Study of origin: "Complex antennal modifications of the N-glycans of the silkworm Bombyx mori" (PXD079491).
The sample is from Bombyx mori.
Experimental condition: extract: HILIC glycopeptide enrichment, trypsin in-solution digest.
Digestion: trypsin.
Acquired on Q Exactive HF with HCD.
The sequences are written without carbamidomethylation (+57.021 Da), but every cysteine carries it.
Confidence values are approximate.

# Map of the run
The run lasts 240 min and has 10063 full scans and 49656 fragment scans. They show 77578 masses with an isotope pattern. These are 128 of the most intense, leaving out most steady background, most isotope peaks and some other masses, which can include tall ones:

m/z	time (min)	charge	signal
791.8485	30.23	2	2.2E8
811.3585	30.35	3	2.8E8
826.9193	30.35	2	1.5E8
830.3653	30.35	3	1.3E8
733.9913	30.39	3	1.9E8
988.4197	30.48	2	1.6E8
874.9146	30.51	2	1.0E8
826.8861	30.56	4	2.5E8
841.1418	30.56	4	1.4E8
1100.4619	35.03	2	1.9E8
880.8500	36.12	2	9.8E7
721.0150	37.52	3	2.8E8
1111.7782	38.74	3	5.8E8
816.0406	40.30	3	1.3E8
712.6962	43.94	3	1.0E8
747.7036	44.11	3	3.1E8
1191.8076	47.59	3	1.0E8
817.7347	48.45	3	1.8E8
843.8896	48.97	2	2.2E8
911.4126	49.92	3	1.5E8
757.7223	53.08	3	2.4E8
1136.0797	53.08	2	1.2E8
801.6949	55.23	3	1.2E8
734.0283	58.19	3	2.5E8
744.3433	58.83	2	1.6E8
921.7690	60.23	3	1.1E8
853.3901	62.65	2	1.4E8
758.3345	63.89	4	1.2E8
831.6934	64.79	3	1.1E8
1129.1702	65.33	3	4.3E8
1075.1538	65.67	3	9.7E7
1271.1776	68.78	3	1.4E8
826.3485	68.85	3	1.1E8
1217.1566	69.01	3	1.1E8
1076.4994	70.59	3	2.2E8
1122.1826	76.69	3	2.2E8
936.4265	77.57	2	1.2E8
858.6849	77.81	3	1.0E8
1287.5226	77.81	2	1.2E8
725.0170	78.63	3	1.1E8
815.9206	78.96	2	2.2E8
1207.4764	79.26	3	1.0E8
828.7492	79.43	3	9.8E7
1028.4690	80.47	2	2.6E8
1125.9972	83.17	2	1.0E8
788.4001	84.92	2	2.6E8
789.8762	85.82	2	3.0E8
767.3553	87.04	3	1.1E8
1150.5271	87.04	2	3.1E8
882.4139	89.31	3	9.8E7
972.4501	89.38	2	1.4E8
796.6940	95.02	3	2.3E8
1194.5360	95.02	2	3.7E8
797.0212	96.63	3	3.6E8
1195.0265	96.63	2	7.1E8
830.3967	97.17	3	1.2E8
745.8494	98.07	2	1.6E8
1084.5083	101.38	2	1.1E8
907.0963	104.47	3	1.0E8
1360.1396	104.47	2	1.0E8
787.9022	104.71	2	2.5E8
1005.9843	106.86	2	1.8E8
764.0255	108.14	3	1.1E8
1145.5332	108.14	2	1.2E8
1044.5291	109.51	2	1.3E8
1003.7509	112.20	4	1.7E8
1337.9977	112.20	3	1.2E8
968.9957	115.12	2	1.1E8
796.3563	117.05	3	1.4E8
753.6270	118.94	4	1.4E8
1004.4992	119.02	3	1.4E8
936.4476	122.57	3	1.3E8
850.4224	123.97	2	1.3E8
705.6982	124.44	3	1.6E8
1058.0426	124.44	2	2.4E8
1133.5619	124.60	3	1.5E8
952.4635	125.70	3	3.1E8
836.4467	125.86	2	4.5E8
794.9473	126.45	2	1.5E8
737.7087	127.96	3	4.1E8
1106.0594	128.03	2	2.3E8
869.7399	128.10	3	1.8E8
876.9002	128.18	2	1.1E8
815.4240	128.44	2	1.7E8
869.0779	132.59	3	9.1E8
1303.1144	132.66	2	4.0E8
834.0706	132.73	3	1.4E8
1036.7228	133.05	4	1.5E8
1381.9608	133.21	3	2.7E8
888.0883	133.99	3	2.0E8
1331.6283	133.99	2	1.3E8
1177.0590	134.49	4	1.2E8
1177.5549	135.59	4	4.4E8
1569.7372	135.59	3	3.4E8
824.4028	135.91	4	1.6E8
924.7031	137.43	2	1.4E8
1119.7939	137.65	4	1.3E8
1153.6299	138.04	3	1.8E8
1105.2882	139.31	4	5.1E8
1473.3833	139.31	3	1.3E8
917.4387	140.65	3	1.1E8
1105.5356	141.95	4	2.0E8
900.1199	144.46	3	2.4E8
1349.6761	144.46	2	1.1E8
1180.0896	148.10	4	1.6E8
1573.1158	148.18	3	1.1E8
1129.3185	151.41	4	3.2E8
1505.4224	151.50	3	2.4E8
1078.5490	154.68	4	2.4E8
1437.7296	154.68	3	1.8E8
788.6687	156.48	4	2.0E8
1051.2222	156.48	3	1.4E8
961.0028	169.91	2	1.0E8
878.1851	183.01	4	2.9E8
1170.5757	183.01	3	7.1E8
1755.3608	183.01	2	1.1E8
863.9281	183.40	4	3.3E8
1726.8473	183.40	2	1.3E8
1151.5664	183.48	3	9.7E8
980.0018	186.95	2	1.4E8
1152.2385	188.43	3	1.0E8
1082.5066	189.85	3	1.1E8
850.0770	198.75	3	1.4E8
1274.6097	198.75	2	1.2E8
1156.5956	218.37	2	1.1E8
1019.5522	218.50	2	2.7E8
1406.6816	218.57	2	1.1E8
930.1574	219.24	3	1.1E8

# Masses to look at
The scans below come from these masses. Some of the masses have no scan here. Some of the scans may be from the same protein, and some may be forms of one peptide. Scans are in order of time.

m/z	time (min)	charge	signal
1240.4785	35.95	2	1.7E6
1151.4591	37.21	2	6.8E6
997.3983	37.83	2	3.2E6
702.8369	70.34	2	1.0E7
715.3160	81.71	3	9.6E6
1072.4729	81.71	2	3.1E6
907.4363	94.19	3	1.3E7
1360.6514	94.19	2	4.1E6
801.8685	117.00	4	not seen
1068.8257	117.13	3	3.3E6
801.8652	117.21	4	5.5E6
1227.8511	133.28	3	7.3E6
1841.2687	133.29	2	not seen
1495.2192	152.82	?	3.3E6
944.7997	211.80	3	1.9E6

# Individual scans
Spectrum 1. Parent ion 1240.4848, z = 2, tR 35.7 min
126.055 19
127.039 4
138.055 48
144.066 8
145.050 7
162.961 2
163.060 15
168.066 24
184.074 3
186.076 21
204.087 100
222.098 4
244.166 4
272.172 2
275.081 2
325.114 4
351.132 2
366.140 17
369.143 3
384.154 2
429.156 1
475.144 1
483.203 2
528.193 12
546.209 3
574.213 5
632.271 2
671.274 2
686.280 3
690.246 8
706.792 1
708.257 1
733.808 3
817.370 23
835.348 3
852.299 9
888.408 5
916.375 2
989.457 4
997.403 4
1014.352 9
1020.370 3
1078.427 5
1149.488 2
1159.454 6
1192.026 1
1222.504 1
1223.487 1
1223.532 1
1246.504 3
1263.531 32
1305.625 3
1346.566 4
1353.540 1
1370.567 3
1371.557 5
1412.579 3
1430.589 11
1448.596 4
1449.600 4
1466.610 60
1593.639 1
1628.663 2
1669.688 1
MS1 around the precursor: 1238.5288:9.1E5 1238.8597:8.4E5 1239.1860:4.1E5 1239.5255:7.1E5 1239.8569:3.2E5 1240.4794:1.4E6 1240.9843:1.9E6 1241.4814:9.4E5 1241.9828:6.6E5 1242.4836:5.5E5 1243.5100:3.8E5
Sequence: N(+1216.42)CTAPGCCVPK
Probability correct: 90%
Source protein: Collagen IV NC1 domain-containing protein (692625, A0A8R2M9X2)
Peak labels:
244.166: y(2)
817.370: y(7)
888.408: y(8)
989.457: y(9)
1149.488: y(10)
275.081: b(2)
1020.370: b(9)
429.156: b(4)-H2O
138.055: ox HexNAc fragment
144.066: ox HexNAc fragment
168.066: ox HexNAc-2H2O
186.076: ox HexNAc-H2O
204.087: ox HexNAc
366.140: ox HexHexNAc
528.193: ox Hex2HexNAc
632.271: Y0^2
733.808: Y1^2
835.348: Y2^2
916.375: Y3^2
997.403: Y4^2
1078.427: Y5^2
1263.531: Y0
1466.610: Y1
1669.688: Y2
475.144: internal-PGCC
574.213: internal-PGCCV

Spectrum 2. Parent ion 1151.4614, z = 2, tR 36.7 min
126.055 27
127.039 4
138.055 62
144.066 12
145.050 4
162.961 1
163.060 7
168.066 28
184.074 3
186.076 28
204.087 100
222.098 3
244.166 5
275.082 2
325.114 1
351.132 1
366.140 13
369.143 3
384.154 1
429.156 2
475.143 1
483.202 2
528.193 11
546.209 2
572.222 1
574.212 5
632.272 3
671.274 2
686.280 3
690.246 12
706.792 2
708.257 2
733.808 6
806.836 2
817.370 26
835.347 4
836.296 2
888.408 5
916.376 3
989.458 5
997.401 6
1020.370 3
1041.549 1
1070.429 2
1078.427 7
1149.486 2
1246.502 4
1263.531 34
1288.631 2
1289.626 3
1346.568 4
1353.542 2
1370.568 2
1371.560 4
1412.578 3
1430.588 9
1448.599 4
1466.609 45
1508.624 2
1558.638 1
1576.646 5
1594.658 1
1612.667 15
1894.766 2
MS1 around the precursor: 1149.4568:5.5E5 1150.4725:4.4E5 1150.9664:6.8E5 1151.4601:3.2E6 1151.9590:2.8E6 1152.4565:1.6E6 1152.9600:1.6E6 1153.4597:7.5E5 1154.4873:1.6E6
Sequence: N(+1038.38)CTAPGCCVPK
Probability correct: 90%
Source protein: Collagen IV NC1 domain-containing protein (692625, A0A8R2M9X2)
Peak labels:
244.166: y(2)
817.370: y(7)
888.408: y(8)
989.458: y(9)
1149.486: y(10)
275.082: b(2)
1020.370: b(9)
429.156: b(4)-H2O
138.055: ox HexNAc fragment
144.066: ox HexNAc fragment
168.066: ox HexNAc-2H2O
186.076: ox HexNAc-H2O
204.087: ox HexNAc
366.140: ox HexHexNAc
528.193: ox Hex2HexNAc
632.272: Y0^2
733.808: Y1^2
806.836: Y1+Fuc^2
835.347: Y2^2
916.376: Y3^2
997.401: Y4^2
1078.427: Y5^2
1263.531: Y0
1466.609: Y1
1612.667: Y1+Fuc
475.143: internal-PGCC
574.212: internal-PGCCV

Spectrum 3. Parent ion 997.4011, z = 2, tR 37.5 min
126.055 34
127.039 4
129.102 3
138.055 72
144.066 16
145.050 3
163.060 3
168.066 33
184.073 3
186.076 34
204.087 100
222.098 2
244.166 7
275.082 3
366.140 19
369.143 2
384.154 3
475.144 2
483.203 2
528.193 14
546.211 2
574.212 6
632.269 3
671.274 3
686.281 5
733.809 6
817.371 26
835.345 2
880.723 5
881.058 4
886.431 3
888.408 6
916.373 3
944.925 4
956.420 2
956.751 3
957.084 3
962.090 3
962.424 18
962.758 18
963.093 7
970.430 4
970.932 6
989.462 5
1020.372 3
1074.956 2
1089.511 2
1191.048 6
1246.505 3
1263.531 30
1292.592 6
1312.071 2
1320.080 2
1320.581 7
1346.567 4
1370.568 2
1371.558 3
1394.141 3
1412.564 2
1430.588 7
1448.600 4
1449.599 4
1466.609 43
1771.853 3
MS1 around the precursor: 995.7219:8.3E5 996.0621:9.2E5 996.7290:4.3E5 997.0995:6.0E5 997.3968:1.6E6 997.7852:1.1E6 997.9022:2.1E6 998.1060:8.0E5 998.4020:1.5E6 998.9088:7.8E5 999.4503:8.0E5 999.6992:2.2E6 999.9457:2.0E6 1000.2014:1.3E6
Sequence: N(+730.26)CTAPGCCVPK
Probability correct: 90%
Source protein: Collagen IV NC1 domain-containing protein (692625, A0A8R2M9X2)
Peak labels:
244.166: y(2)
817.371: y(7)
888.408: y(8)
989.462: y(9)
275.082: b(2)
1020.372: b(9)
129.102: y(1)-H2O
138.055: ox HexNAc fragment
144.066: ox HexNAc fragment
168.066: ox HexNAc-2H2O
186.076: ox HexNAc-H2O
204.087: ox HexNAc
366.140: ox HexHexNAc
528.193: ox Hex2HexNAc
632.269: Y0^2
733.809: Y1^2
835.345: Y2^2
916.373: Y3^2
1263.531: Y0
1466.609: Y1
475.144: internal-PGCC
574.212: internal-PGCCV

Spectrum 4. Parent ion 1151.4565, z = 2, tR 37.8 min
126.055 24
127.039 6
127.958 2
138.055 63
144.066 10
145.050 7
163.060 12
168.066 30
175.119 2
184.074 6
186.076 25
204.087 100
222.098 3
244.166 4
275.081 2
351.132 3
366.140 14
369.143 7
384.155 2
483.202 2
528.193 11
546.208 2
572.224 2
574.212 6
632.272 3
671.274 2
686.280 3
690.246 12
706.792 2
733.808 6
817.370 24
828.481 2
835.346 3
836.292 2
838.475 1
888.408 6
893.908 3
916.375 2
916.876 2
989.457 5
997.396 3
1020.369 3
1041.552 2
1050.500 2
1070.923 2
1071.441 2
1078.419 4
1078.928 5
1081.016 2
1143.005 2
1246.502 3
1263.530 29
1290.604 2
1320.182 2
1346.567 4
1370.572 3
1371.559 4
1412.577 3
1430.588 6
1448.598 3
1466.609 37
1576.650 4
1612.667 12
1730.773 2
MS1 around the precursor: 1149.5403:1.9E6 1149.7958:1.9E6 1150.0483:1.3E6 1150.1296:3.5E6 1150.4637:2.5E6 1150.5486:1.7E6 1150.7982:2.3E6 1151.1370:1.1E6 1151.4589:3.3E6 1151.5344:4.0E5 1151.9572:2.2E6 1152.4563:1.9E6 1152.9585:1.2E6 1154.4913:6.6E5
Sequence: N(+1038.38)CTAPGCCVPK
Probability correct: 90%
Source protein: Collagen IV NC1 domain-containing protein (692625, A0A8R2M9X2)
Peak labels:
244.166: y(2)
817.370: y(7)
888.408: y(8)
989.457: y(9)
275.081: b(2)
1020.369: b(9)
138.055: ox HexNAc fragment
144.066: ox HexNAc fragment
168.066: ox HexNAc-2H2O
186.076: ox HexNAc-H2O
204.087: ox HexNAc
366.140: ox HexHexNAc
528.193: ox Hex2HexNAc
632.272: Y0^2
733.808: Y1^2
835.346: Y2^2
916.375: Y3^2
997.396: Y4^2
1078.419: Y5^2
1263.530: Y0
1466.609: Y1
1612.667: Y1+Fuc
574.212: internal-PGCCV
916.876: Y3^2 13C
1078.928: Y5^2 13C

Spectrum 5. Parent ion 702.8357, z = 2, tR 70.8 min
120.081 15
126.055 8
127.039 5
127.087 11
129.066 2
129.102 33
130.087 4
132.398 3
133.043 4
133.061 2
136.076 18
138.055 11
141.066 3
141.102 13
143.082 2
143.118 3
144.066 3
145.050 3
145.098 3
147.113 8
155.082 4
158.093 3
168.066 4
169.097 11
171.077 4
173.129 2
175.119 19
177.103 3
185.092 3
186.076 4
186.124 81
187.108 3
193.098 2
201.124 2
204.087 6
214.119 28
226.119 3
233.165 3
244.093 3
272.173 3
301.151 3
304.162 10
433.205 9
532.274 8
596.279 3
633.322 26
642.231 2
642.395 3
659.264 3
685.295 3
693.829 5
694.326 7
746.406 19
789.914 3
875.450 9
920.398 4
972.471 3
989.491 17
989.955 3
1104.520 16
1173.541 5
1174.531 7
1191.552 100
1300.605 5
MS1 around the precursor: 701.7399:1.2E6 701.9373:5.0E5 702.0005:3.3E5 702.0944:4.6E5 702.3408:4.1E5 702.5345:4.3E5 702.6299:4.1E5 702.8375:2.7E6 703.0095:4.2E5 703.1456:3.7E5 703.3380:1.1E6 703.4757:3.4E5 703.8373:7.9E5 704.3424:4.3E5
Sequence: NVSDNELTVEER
Probability correct: 99%
Source protein: 14-3-3 protein epsilon (778465, Q1HPT4)
Peak labels:
175.119: y(1)
304.162: y(2)
433.205: y(3)
532.274: y(4)
633.322: y(5)
746.406: y(6)
875.450: y(7)
989.491: y(8)
1104.520: y(9)
1191.552: y(10)
596.279: y(10)^2
214.119: b(2)
301.151: b(3)
659.264: b(6)
972.471: b(9)
158.093: y(1)-NH3
1173.541: y(10)-H2O
1174.531: y(10)-NH3
642.231: b(6)-NH3
186.124: a(2)
693.829: p-H2O^2
694.326: p-NH3^2
169.097: internal-VS-H2O
173.129: internal-TV-CO
187.108: internal-VS
201.124: internal-TV
244.093: internal-NE

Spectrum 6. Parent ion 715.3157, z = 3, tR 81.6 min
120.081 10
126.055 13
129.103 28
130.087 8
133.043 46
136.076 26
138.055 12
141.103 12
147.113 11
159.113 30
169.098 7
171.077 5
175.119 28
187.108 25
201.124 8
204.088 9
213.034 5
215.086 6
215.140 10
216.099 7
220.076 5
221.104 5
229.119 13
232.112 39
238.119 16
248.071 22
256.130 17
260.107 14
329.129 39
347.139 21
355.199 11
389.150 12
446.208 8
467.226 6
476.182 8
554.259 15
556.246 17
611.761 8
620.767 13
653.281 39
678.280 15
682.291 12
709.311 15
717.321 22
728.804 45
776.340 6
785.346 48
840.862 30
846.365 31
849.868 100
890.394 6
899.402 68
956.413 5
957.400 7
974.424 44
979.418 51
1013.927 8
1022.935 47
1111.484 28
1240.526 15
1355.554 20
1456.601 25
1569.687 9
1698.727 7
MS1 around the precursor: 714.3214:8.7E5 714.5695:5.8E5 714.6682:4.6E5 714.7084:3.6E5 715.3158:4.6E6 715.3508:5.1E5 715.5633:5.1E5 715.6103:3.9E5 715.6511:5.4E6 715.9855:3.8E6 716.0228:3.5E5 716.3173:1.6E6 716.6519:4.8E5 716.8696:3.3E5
Sequence: VSCVELTDEHQEYSYER
Probability correct: 99%
Source protein: Vacuolar protein sorting-associated protein 13 (A0A8R2LXK8)
Peak labels:
175.119: y(1)
467.226: y(3)
554.259: y(4)
717.321: y(5)
846.365: y(6)
974.424: y(7)
1111.484: y(8)
556.246: y(8)^2
1240.526: y(9)
620.767: y(9)^2
1355.554: y(10)
678.280: y(10)^2
1456.601: y(11)
728.804: y(11)^2
1569.687: y(12)
785.346: y(12)^2
1698.727: y(13)
849.868: y(13)^2
899.402: y(14)^2
979.418: y(15)^2
653.281: y(15)^3
1022.935: y(16)^2
682.291: y(16)^3
187.108: b(2)
347.139: b(3)
446.208: b(4)
956.413: y(7)-H2O
957.400: y(7)-NH3
611.761: y(9)-H2O^2
776.340: y(12)-H2O^2
840.862: y(13)-H2O^2
890.394: y(14)-H2O^2
1013.927: y(16)-H2O^2
169.098: b(2)-H2O
329.129: b(3)-H2O
159.113: a(2)
709.311: p-H2O^3
201.124: internal-VE-CO
215.140: internal-LT
220.076: internal-SC-CO
229.119: internal-VE
232.112: internal-CV-CO
248.071: internal-SC
260.107: internal-CV
389.150: internal-CVE
476.182: internal-SCVE
133.043: immonium C(cam)
136.076: immonium Y

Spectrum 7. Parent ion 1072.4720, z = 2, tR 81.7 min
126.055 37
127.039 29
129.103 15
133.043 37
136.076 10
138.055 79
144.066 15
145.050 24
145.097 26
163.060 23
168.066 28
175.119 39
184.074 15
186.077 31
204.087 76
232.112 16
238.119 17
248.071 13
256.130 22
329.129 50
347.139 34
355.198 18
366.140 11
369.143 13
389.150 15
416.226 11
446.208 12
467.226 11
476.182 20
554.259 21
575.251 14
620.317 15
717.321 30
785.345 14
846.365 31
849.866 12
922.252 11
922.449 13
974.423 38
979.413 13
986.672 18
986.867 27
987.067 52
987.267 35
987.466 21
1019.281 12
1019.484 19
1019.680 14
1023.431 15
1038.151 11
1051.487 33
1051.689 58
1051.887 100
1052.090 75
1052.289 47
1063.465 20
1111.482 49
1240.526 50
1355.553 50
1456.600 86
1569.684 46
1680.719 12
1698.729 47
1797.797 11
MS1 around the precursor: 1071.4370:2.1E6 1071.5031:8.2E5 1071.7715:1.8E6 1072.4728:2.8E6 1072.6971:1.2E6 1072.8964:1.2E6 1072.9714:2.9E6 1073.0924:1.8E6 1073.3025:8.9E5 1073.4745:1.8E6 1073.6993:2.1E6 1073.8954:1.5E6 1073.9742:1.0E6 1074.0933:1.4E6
The same neutral mass as scan 6, in a different charge state and at about the same time. Recurring here: scan 6's y(9), y(10), y(11), y(12), y(12)^2, y(13), y(13)^2 and y(15)^2.
Sequence: VSCVELTDEHQEYSYER
Probability correct: 99%
Source protein: Vacuolar protein sorting-associated protein 13 (A0A8R2LXK8)
Peak labels:
175.119: y(1)
467.226: y(3)
554.259: y(4)
717.321: y(5)
846.365: y(6)
974.423: y(7)
1111.482: y(8)
1240.526: y(9)
1355.553: y(10)
1456.600: y(11)
1569.684: y(12)
785.345: y(12)^2
1698.729: y(13)
849.866: y(13)^2
1797.797: y(14)
979.413: y(15)^2
347.139: b(3)
446.208: b(4)
575.251: b(5)
1680.719: y(13)-H2O
329.129: b(3)-H2O
1063.465: p-H2O^2
389.150: internal-CVE
476.182: internal-SCVE
133.043: immonium C(cam)
136.076: immonium Y

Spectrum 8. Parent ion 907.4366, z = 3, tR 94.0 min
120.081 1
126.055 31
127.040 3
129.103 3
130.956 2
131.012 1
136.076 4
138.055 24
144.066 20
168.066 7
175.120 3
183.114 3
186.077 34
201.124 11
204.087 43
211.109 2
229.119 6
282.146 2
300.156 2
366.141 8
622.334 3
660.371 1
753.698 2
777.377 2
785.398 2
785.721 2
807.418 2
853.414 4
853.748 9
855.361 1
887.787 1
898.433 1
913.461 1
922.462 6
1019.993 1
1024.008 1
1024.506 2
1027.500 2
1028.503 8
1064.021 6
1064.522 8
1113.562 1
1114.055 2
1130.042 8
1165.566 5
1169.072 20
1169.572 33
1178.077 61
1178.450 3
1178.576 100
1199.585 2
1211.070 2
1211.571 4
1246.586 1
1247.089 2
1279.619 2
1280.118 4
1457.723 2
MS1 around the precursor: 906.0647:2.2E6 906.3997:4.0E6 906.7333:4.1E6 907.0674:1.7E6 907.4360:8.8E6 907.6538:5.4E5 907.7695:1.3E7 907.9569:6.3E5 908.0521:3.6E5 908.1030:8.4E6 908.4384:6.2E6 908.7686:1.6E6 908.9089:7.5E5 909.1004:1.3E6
Sequence: EVAPDT(+365.13)ERPYAVNQYGLYNR
Probability correct: 90%
Source protein: Collagen IV NC1 domain-containing protein (692625, A0A8R2M9X2)
Peak labels:
175.120: y(1)
622.334: y(5)
785.398: y(6)
913.461: y(7)
1027.500: y(8)
1457.723: y(12)
807.418: y(13)^2
922.462: y(15)^2
1028.503: y(17)^2
1064.021: y(18)^2
1113.562: y(19)^2
229.119: b(2)
300.156: b(3)
898.433: b(8)
1019.993: y(17)-NH3^2
211.109: b(2)-H2O
282.146: b(3)-H2O
1211.571: b(11)-H2O
201.124: a(2)
138.055: ox HexNAc fragment
144.066: ox HexNAc fragment
168.066: ox HexNAc-2H2O
186.077: ox HexNAc-H2O
204.087: ox HexNAc
366.141: ox HexHexNAc
785.721: Y0^3
853.414: Y1^3
1178.077: Y0^2
1279.619: Y1^2
136.076: immonium Y
853.748: Y1^3 13C
1064.522: y(18)^2 13C
1114.055: y(19)^2 13C
1178.576: Y0^2 13C
1280.118: Y1^2 13C

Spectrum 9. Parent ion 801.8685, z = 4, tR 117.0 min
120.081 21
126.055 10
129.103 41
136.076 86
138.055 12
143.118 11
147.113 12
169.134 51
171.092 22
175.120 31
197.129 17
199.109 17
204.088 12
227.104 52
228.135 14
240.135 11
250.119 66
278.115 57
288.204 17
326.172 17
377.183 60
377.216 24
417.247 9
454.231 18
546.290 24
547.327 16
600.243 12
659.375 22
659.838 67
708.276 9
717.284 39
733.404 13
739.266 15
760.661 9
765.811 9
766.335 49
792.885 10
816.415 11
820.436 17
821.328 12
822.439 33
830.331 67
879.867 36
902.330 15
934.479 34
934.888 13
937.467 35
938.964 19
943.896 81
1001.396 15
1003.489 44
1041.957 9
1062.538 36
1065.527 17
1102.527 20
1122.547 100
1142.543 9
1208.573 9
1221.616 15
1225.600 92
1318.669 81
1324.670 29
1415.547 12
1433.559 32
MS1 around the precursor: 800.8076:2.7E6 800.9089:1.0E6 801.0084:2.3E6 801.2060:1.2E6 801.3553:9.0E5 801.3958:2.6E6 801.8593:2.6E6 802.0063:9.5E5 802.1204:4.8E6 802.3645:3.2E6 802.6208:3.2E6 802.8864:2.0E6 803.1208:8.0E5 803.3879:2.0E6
Sequence: EKDEEKEDDDAEPEVQPVGQDYIEEIR
Probability correct: 98%
Source protein: DZF domain-containing protein (A0A8R2HN63)
Peak labels:
175.120: y(1)
288.204: y(2)
417.247: y(3)
546.290: y(4)
659.375: y(5)
822.439: y(6)
937.467: y(7)
1065.527: y(8)
1122.547: y(9)
1221.616: y(10)
1318.669: y(11)
659.838: y(11)^2
1433.559: b(12)
717.284: b(12)^2
765.811: b(13)^2
830.331: b(14)^2
879.867: b(15)^2
943.896: b(16)^2
1041.957: b(18)^2
240.135: b(2)-H2O
1415.547: b(12)-H2O
708.276: b(12)-H2O^2
821.328: b(14)-H2O^2
934.888: b(16)-H2O^2
169.134: internal-PV-CO
197.129: internal-PV
199.109: internal-EP-CO
227.104: internal-EP
228.135: internal-VQ
326.172: internal-PEV
454.231: internal-PEVQ
136.076: immonium Y

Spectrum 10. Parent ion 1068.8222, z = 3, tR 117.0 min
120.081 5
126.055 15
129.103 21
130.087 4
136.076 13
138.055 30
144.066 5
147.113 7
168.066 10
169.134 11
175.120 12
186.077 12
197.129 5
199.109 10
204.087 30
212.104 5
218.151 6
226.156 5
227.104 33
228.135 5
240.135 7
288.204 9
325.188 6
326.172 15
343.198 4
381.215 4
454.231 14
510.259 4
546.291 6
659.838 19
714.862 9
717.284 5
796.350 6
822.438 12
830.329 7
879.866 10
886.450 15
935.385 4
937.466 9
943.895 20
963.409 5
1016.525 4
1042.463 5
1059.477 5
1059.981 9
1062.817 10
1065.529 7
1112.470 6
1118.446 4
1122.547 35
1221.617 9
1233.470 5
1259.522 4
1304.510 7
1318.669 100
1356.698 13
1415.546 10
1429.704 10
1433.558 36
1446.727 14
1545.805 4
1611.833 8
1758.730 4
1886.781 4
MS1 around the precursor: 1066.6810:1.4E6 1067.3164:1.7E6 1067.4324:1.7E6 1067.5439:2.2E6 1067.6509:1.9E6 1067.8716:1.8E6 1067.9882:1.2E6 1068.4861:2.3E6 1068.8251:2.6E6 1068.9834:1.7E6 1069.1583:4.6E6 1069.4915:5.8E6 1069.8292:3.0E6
The same neutral mass as scan 9, at another charge and at about the same time. The peaks in common include that scan's y(4), y(6), y(7), y(8), y(9), y(10), y(11) and y(11)^2.
Sequence: EKDEEKEDDDAEPEVQPVGQDYIEEIR
Probability correct: 99%
Source protein: DZF domain-containing protein (A0A8R2HN63)
Peak labels:
175.120: y(1)
288.204: y(2)
546.291: y(4)
822.438: y(6)
937.466: y(7)
1065.529: y(8)
1122.547: y(9)
1221.617: y(10)
1318.669: y(11)
659.838: y(11)^2
1446.727: y(12)
1545.805: y(13)
886.450: y(15)^2
1118.446: b(9)
1233.470: b(10)
1304.510: b(11)
1433.558: b(12)
717.284: b(12)^2
830.329: b(14)^2
1758.730: b(15)
879.866: b(15)^2
1886.781: b(16)
943.895: b(16)^2
1429.704: y(12)-NH3
714.862: y(12)-H2O^2
240.135: b(2)-H2O
1415.546: b(12)-H2O
935.385: b(16)-NH3^2
1062.817: p-H2O^3
169.134: internal-PV-CO
197.129: internal-PV
199.109: internal-EP-CO
227.104: internal-EP
228.135: internal-VQ
325.188: internal-VQP
326.172: internal-PEV
454.231: internal-PEVQ
136.076: immonium Y
Likely co-fragmented peptide: KPNICTYFGCVGNDEYAK [z=2] - y(1) 147.113, y(2) 218.151, b(2) 226.156, y(3) 381.215, y(4) 510.259, y(7) 796.350, y(10) 1112.470

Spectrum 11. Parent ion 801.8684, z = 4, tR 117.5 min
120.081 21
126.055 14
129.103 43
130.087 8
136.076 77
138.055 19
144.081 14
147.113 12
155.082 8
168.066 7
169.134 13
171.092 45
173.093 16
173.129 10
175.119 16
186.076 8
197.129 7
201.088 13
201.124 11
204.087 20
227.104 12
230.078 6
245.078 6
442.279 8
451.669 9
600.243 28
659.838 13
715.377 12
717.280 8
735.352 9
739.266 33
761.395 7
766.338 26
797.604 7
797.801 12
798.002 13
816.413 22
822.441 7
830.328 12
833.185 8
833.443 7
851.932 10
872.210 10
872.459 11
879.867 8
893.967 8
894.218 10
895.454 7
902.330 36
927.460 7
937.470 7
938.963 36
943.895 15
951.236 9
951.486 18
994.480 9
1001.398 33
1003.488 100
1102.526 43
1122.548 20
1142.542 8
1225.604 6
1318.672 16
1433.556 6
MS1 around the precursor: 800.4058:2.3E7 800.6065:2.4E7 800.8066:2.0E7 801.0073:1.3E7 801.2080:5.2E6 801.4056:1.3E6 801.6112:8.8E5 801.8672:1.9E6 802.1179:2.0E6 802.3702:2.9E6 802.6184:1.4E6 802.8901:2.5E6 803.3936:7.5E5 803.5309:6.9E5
Same neutral mass as scan 10, at another charge. Shared peaks include that scan's b(15)^2, b(16)^2, y(1), y(6), y(7), y(9), y(11) and y(11)^2.
Sequence: EKDEEKEDDDAEPEVQPVGQDYIEEIR
Probability correct: 90%
Source protein: DZF domain-containing protein (A0A8R2HN63)
Peak labels:
175.119: y(1)
822.441: y(6)
937.470: y(7)
1122.548: y(9)
1318.672: y(11)
659.838: y(11)^2
1433.556: b(12)
717.280: b(12)^2
830.328: b(14)^2
879.867: b(15)^2
943.895: b(16)^2
797.604: p-NH3^4
136.076: immonium Y

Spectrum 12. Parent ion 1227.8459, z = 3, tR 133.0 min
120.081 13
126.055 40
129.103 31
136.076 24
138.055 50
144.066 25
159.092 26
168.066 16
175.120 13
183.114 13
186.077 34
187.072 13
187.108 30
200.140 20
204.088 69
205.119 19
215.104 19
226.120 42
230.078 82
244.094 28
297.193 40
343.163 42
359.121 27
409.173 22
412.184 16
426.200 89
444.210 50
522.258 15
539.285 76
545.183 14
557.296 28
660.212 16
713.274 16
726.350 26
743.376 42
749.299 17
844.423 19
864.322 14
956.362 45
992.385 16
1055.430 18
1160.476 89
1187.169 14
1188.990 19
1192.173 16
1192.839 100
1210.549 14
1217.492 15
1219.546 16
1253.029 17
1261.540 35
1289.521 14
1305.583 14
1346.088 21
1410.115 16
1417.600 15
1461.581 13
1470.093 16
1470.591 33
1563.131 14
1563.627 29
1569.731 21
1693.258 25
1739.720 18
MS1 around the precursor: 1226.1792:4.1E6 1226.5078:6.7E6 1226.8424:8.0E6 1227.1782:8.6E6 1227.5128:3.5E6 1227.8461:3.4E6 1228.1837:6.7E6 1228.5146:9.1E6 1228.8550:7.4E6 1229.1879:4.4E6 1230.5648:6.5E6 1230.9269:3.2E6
Sequence: DNLTLWTSDMQGDGESADAEQKEPAQDGEDQDVS
Probability correct: 90%
Source protein: 14-3-3 protein epsilon (778465, Q1HPT4)
Peak labels:
205.119: y(2)
749.299: y(7)
864.322: y(8)
992.385: y(9)
1160.476: y(11)
1289.521: y(12)
1188.990: y(23)^2
1470.093: y(28)^2
1563.131: y(29)^2
230.078: b(2)
343.163: b(3)
444.210: b(4)
557.296: b(5)
743.376: b(6)
844.423: b(7)
1305.583: b(11)
1261.540: b(23)^2
187.108: y(2)-H2O
1461.581: y(28)-NH3^2
426.200: b(4)-H2O
539.285: b(5)-H2O
726.350: b(6)-NH3
187.072: internal-GE
215.104: internal-DV
244.094: internal-QD
359.121: internal-DQD
412.184: internal-PAQD
159.092: immonium W
1470.591: y(28)^2 13C
1563.627: y(29)^2 13C

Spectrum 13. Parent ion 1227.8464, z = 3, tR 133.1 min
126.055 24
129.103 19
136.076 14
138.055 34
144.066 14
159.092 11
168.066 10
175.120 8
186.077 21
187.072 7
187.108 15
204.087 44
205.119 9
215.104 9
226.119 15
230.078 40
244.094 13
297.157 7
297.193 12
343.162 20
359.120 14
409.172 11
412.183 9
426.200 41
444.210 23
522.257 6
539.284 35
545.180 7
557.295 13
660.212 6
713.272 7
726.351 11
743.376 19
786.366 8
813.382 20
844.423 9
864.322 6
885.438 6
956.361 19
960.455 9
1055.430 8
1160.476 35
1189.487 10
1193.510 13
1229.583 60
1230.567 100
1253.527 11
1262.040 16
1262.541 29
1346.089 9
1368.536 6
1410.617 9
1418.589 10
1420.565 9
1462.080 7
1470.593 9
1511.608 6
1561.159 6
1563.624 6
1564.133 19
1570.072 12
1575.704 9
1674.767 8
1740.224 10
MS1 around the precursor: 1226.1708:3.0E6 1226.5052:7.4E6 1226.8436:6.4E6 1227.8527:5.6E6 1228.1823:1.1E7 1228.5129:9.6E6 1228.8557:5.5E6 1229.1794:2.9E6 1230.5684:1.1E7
The same precursor as scan 12 and at about the same time. Recurring here: scan 12's b(3), b(4), b(5), b(6), b(7), y(2), y(8) and y(11).
Sequence: DNLTLWTSDMQGDGESADAEQKEPAQDGEDQDVS
Probability correct: 90%
Source protein: 14-3-3 protein epsilon (778465, Q1HPT4)
Peak labels:
205.119: y(2)
864.322: y(8)
1160.476: y(11)
230.078: b(2)
343.162: b(3)
444.210: b(4)
557.295: b(5)
743.376: b(6)
844.423: b(7)
187.108: y(2)-H2O
426.200: b(4)-H2O
539.284: b(5)-H2O
726.351: b(6)-NH3
297.157: internal-PAQ
359.120: internal-DQD
412.183: internal-PAQD
159.092: immonium W

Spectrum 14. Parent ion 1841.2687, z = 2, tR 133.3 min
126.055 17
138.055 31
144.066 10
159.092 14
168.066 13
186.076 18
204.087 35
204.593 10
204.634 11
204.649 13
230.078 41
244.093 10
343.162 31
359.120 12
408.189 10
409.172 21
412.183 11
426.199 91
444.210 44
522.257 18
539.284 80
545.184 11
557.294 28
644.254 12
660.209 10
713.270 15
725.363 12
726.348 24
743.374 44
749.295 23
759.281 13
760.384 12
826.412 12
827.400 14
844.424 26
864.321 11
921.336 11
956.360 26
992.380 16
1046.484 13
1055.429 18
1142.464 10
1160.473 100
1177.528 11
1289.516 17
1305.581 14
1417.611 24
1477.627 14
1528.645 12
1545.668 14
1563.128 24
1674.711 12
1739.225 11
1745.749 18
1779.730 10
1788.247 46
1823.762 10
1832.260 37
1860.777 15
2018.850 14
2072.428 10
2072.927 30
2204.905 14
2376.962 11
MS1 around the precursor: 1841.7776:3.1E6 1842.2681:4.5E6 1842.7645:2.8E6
Same neutral mass as scan 13, in a different charge state and at about the same time. The peaks in common include that scan's b(2), b(3), b(4), b(5), b(6), b(7), y(8) and y(11).
Sequence: DNLTLWTSDMQGDGESADAEQKEPAQDGEDQDVS
Probability correct: 99%
Source protein: 14-3-3 protein epsilon (778465, Q1HPT4)
Peak labels:
749.295: y(7)
864.321: y(8)
992.380: y(9)
1160.473: y(11)
1289.516: y(12)
1417.611: y(13)
1545.668: y(14)
1674.711: y(15)
1745.749: y(16)
1860.777: y(17)
2018.850: y(19)
2204.905: y(21)
2376.962: y(23)
1563.128: y(29)^2
230.078: b(2)
343.162: b(3)
444.210: b(4)
557.294: b(5)
743.374: b(6)
844.424: b(7)
1046.484: b(9)
1177.528: b(10)
1305.581: b(11)
1477.627: b(13)
1739.225: b(32)^2
1142.464: y(11)-H2O
1528.645: y(14)-NH3
426.199: b(4)-H2O
539.284: b(5)-H2O
725.363: b(6)-H2O
726.348: b(6)-NH3
826.412: b(7)-H2O
827.400: b(7)-NH3
1779.730: b(33)-H2O^2
1832.260: p-H2O^2
244.093: internal-QD
359.120: internal-DQD
412.183: internal-PAQD
159.092: immonium W

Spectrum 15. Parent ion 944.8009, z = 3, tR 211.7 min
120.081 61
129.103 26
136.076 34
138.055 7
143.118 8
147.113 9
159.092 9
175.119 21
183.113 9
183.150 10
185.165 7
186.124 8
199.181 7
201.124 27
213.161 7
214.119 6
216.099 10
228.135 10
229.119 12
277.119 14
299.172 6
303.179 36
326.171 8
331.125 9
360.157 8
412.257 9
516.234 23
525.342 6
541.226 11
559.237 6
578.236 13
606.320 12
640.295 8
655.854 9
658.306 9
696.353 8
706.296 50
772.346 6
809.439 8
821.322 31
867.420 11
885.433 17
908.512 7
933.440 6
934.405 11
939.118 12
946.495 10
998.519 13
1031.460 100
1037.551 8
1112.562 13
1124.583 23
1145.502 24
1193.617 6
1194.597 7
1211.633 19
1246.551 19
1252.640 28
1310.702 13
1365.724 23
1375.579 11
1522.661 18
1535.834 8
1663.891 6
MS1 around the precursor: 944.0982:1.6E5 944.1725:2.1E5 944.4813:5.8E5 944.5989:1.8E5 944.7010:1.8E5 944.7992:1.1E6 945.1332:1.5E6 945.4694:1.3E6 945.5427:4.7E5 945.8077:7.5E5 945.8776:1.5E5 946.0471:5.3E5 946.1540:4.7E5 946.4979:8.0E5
Sequence: EVTNDVNLLNVVFETNPLDGACDQR
Probability correct: 99%
Source protein: Vacuolar protein sorting-associated protein 13 (A0A8R2LXK8)
Peak labels:
175.119: y(1)
303.179: y(2)
578.236: y(4)
706.296: y(6)
821.322: y(7)
934.405: y(8)
1031.460: y(9)
516.234: y(9)^2
1145.502: y(10)
1246.551: y(11)
1522.661: y(13)
229.119: b(2)
559.237: b(5)
658.306: b(6)
772.346: b(7)
885.433: b(8)
998.519: b(9)
1112.562: b(10)
1211.633: b(11)
1310.702: b(12)
541.226: b(5)-H2O
640.295: b(6)-H2O
867.420: b(8)-H2O
1193.617: b(11)-H2O
1194.597: b(11)-NH3
201.124: a(2)
939.118: p-NH3^3
186.124: internal-VN-CO
214.119: internal-VN
216.099: internal-TN
228.135: internal-NL
277.119: internal-FE
326.171: internal-PLD
331.125: internal-TND
120.081: immonium F

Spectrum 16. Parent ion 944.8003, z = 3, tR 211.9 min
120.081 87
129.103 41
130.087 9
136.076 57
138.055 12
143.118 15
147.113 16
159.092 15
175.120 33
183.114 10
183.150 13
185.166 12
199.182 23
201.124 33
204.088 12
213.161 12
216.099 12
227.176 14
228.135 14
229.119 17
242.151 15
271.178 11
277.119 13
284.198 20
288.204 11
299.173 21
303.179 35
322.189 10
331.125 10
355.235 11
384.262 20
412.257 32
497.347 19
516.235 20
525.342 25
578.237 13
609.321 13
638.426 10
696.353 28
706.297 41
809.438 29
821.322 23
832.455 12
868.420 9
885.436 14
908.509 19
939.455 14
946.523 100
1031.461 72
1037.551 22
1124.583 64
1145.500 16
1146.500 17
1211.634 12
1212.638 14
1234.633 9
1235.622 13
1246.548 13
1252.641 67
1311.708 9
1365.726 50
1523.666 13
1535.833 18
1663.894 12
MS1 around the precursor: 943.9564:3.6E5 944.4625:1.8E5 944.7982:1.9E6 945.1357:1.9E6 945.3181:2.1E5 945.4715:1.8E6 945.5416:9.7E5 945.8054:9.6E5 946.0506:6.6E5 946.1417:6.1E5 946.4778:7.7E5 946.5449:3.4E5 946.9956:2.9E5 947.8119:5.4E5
Same precursor as scan 15 and at about the same time. The peaks in common include scan 15's y(2), y(4), y(6), y(7), y(9), y(9)^2, y(10) and y(11).
Sequence: EVTNDVNLLNVVFETNPLDGACDQR
Probability correct: 90%
Source protein: Vacuolar protein sorting-associated protein 13 (A0A8R2LXK8)
Peak labels:
175.120: y(1)
303.179: y(2)
578.237: y(4)
706.297: y(6)
821.322: y(7)
1031.461: y(9)
516.235: y(9)^2
1145.500: y(10)
1246.548: y(11)
229.119: b(2)
885.436: b(8)
1211.634: b(11)
201.124: a(2)
331.125: internal-TND
120.081: immonium F
1146.500: y(10) 13C
1212.638: b(11) 13C

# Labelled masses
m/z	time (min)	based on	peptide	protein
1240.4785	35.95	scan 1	N(+1216.42)CTAPGCCVPK	Collagen IV NC1 domain-containing protein (A0A8R2M9X2)
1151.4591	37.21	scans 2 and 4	N(+1038.38)CTAPGCCVPK	Collagen IV NC1 domain-containing protein (A0A8R2M9X2)
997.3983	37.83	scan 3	N(+730.26)CTAPGCCVPK	Collagen IV NC1 domain-containing protein (A0A8R2M9X2)
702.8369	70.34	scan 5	NVSDNELTVEER	14-3-3 protein epsilon (Q1HPT4)
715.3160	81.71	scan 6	VSCVELTDEHQEYSYER	Vacuolar protein sorting-associated protein 13 (A0A8R2LXK8)
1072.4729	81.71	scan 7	VSCVELTDEHQEYSYER	Vacuolar protein sorting-associated protein 13 (A0A8R2LXK8)
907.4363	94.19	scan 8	EVAPDT(+365.13)ERPYAVNQYGLYNR	Collagen IV NC1 domain-containing protein (A0A8R2M9X2)
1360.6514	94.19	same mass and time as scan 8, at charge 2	EVAPDT(+365.13)ERPYAVNQYGLYNR	Collagen IV NC1 domain-containing protein (A0A8R2M9X2)
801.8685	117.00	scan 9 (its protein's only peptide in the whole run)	EKDEEKEDDDAEPEVQPVGQDYIEEIR	DZF domain-containing protein (A0A8R2HN63) (rests on one peptide)
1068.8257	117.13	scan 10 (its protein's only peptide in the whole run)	EKDEEKEDDDAEPEVQPVGQDYIEEIR	DZF domain-containing protein (A0A8R2HN63) (rests on one peptide)
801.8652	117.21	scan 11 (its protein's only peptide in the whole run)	EKDEEKEDDDAEPEVQPVGQDYIEEIR	DZF domain-containing protein (A0A8R2HN63) (rests on one peptide)
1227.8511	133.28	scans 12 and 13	DNLTLWTSDMQGDGESADAEQKEPAQDGEDQDVS	14-3-3 protein epsilon (Q1HPT4)
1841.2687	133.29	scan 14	DNLTLWTSDMQGDGESADAEQKEPAQDGEDQDVS	14-3-3 protein epsilon (Q1HPT4)
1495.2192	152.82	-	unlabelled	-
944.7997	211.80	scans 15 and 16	EVTNDVNLLNVVFETNPLDGACDQR	Vacuolar protein sorting-associated protein 13 (A0A8R2LXK8)

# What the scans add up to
- Scans 1, 2, 3, 4 and 8: 2 peptides of Collagen IV NC1 domain-containing protein (692625, A0A8R2M9X2). These scans cover residues 45-64 and 99-109 of its 1813 residues.
- Scans 5, 12, 13 and 14: 2 peptides of 14-3-3 protein epsilon (778465, Q1HPT4). These scans cover residues 34-45 and 229-262 of its 262 residues.
- Scans 6, 7, 15 and 16: 2 peptides of Vacuolar protein sorting-associated protein 13 (A0A8R2LXK8). These scans cover residues 555-579 and 1266-1282 of its 3273 residues.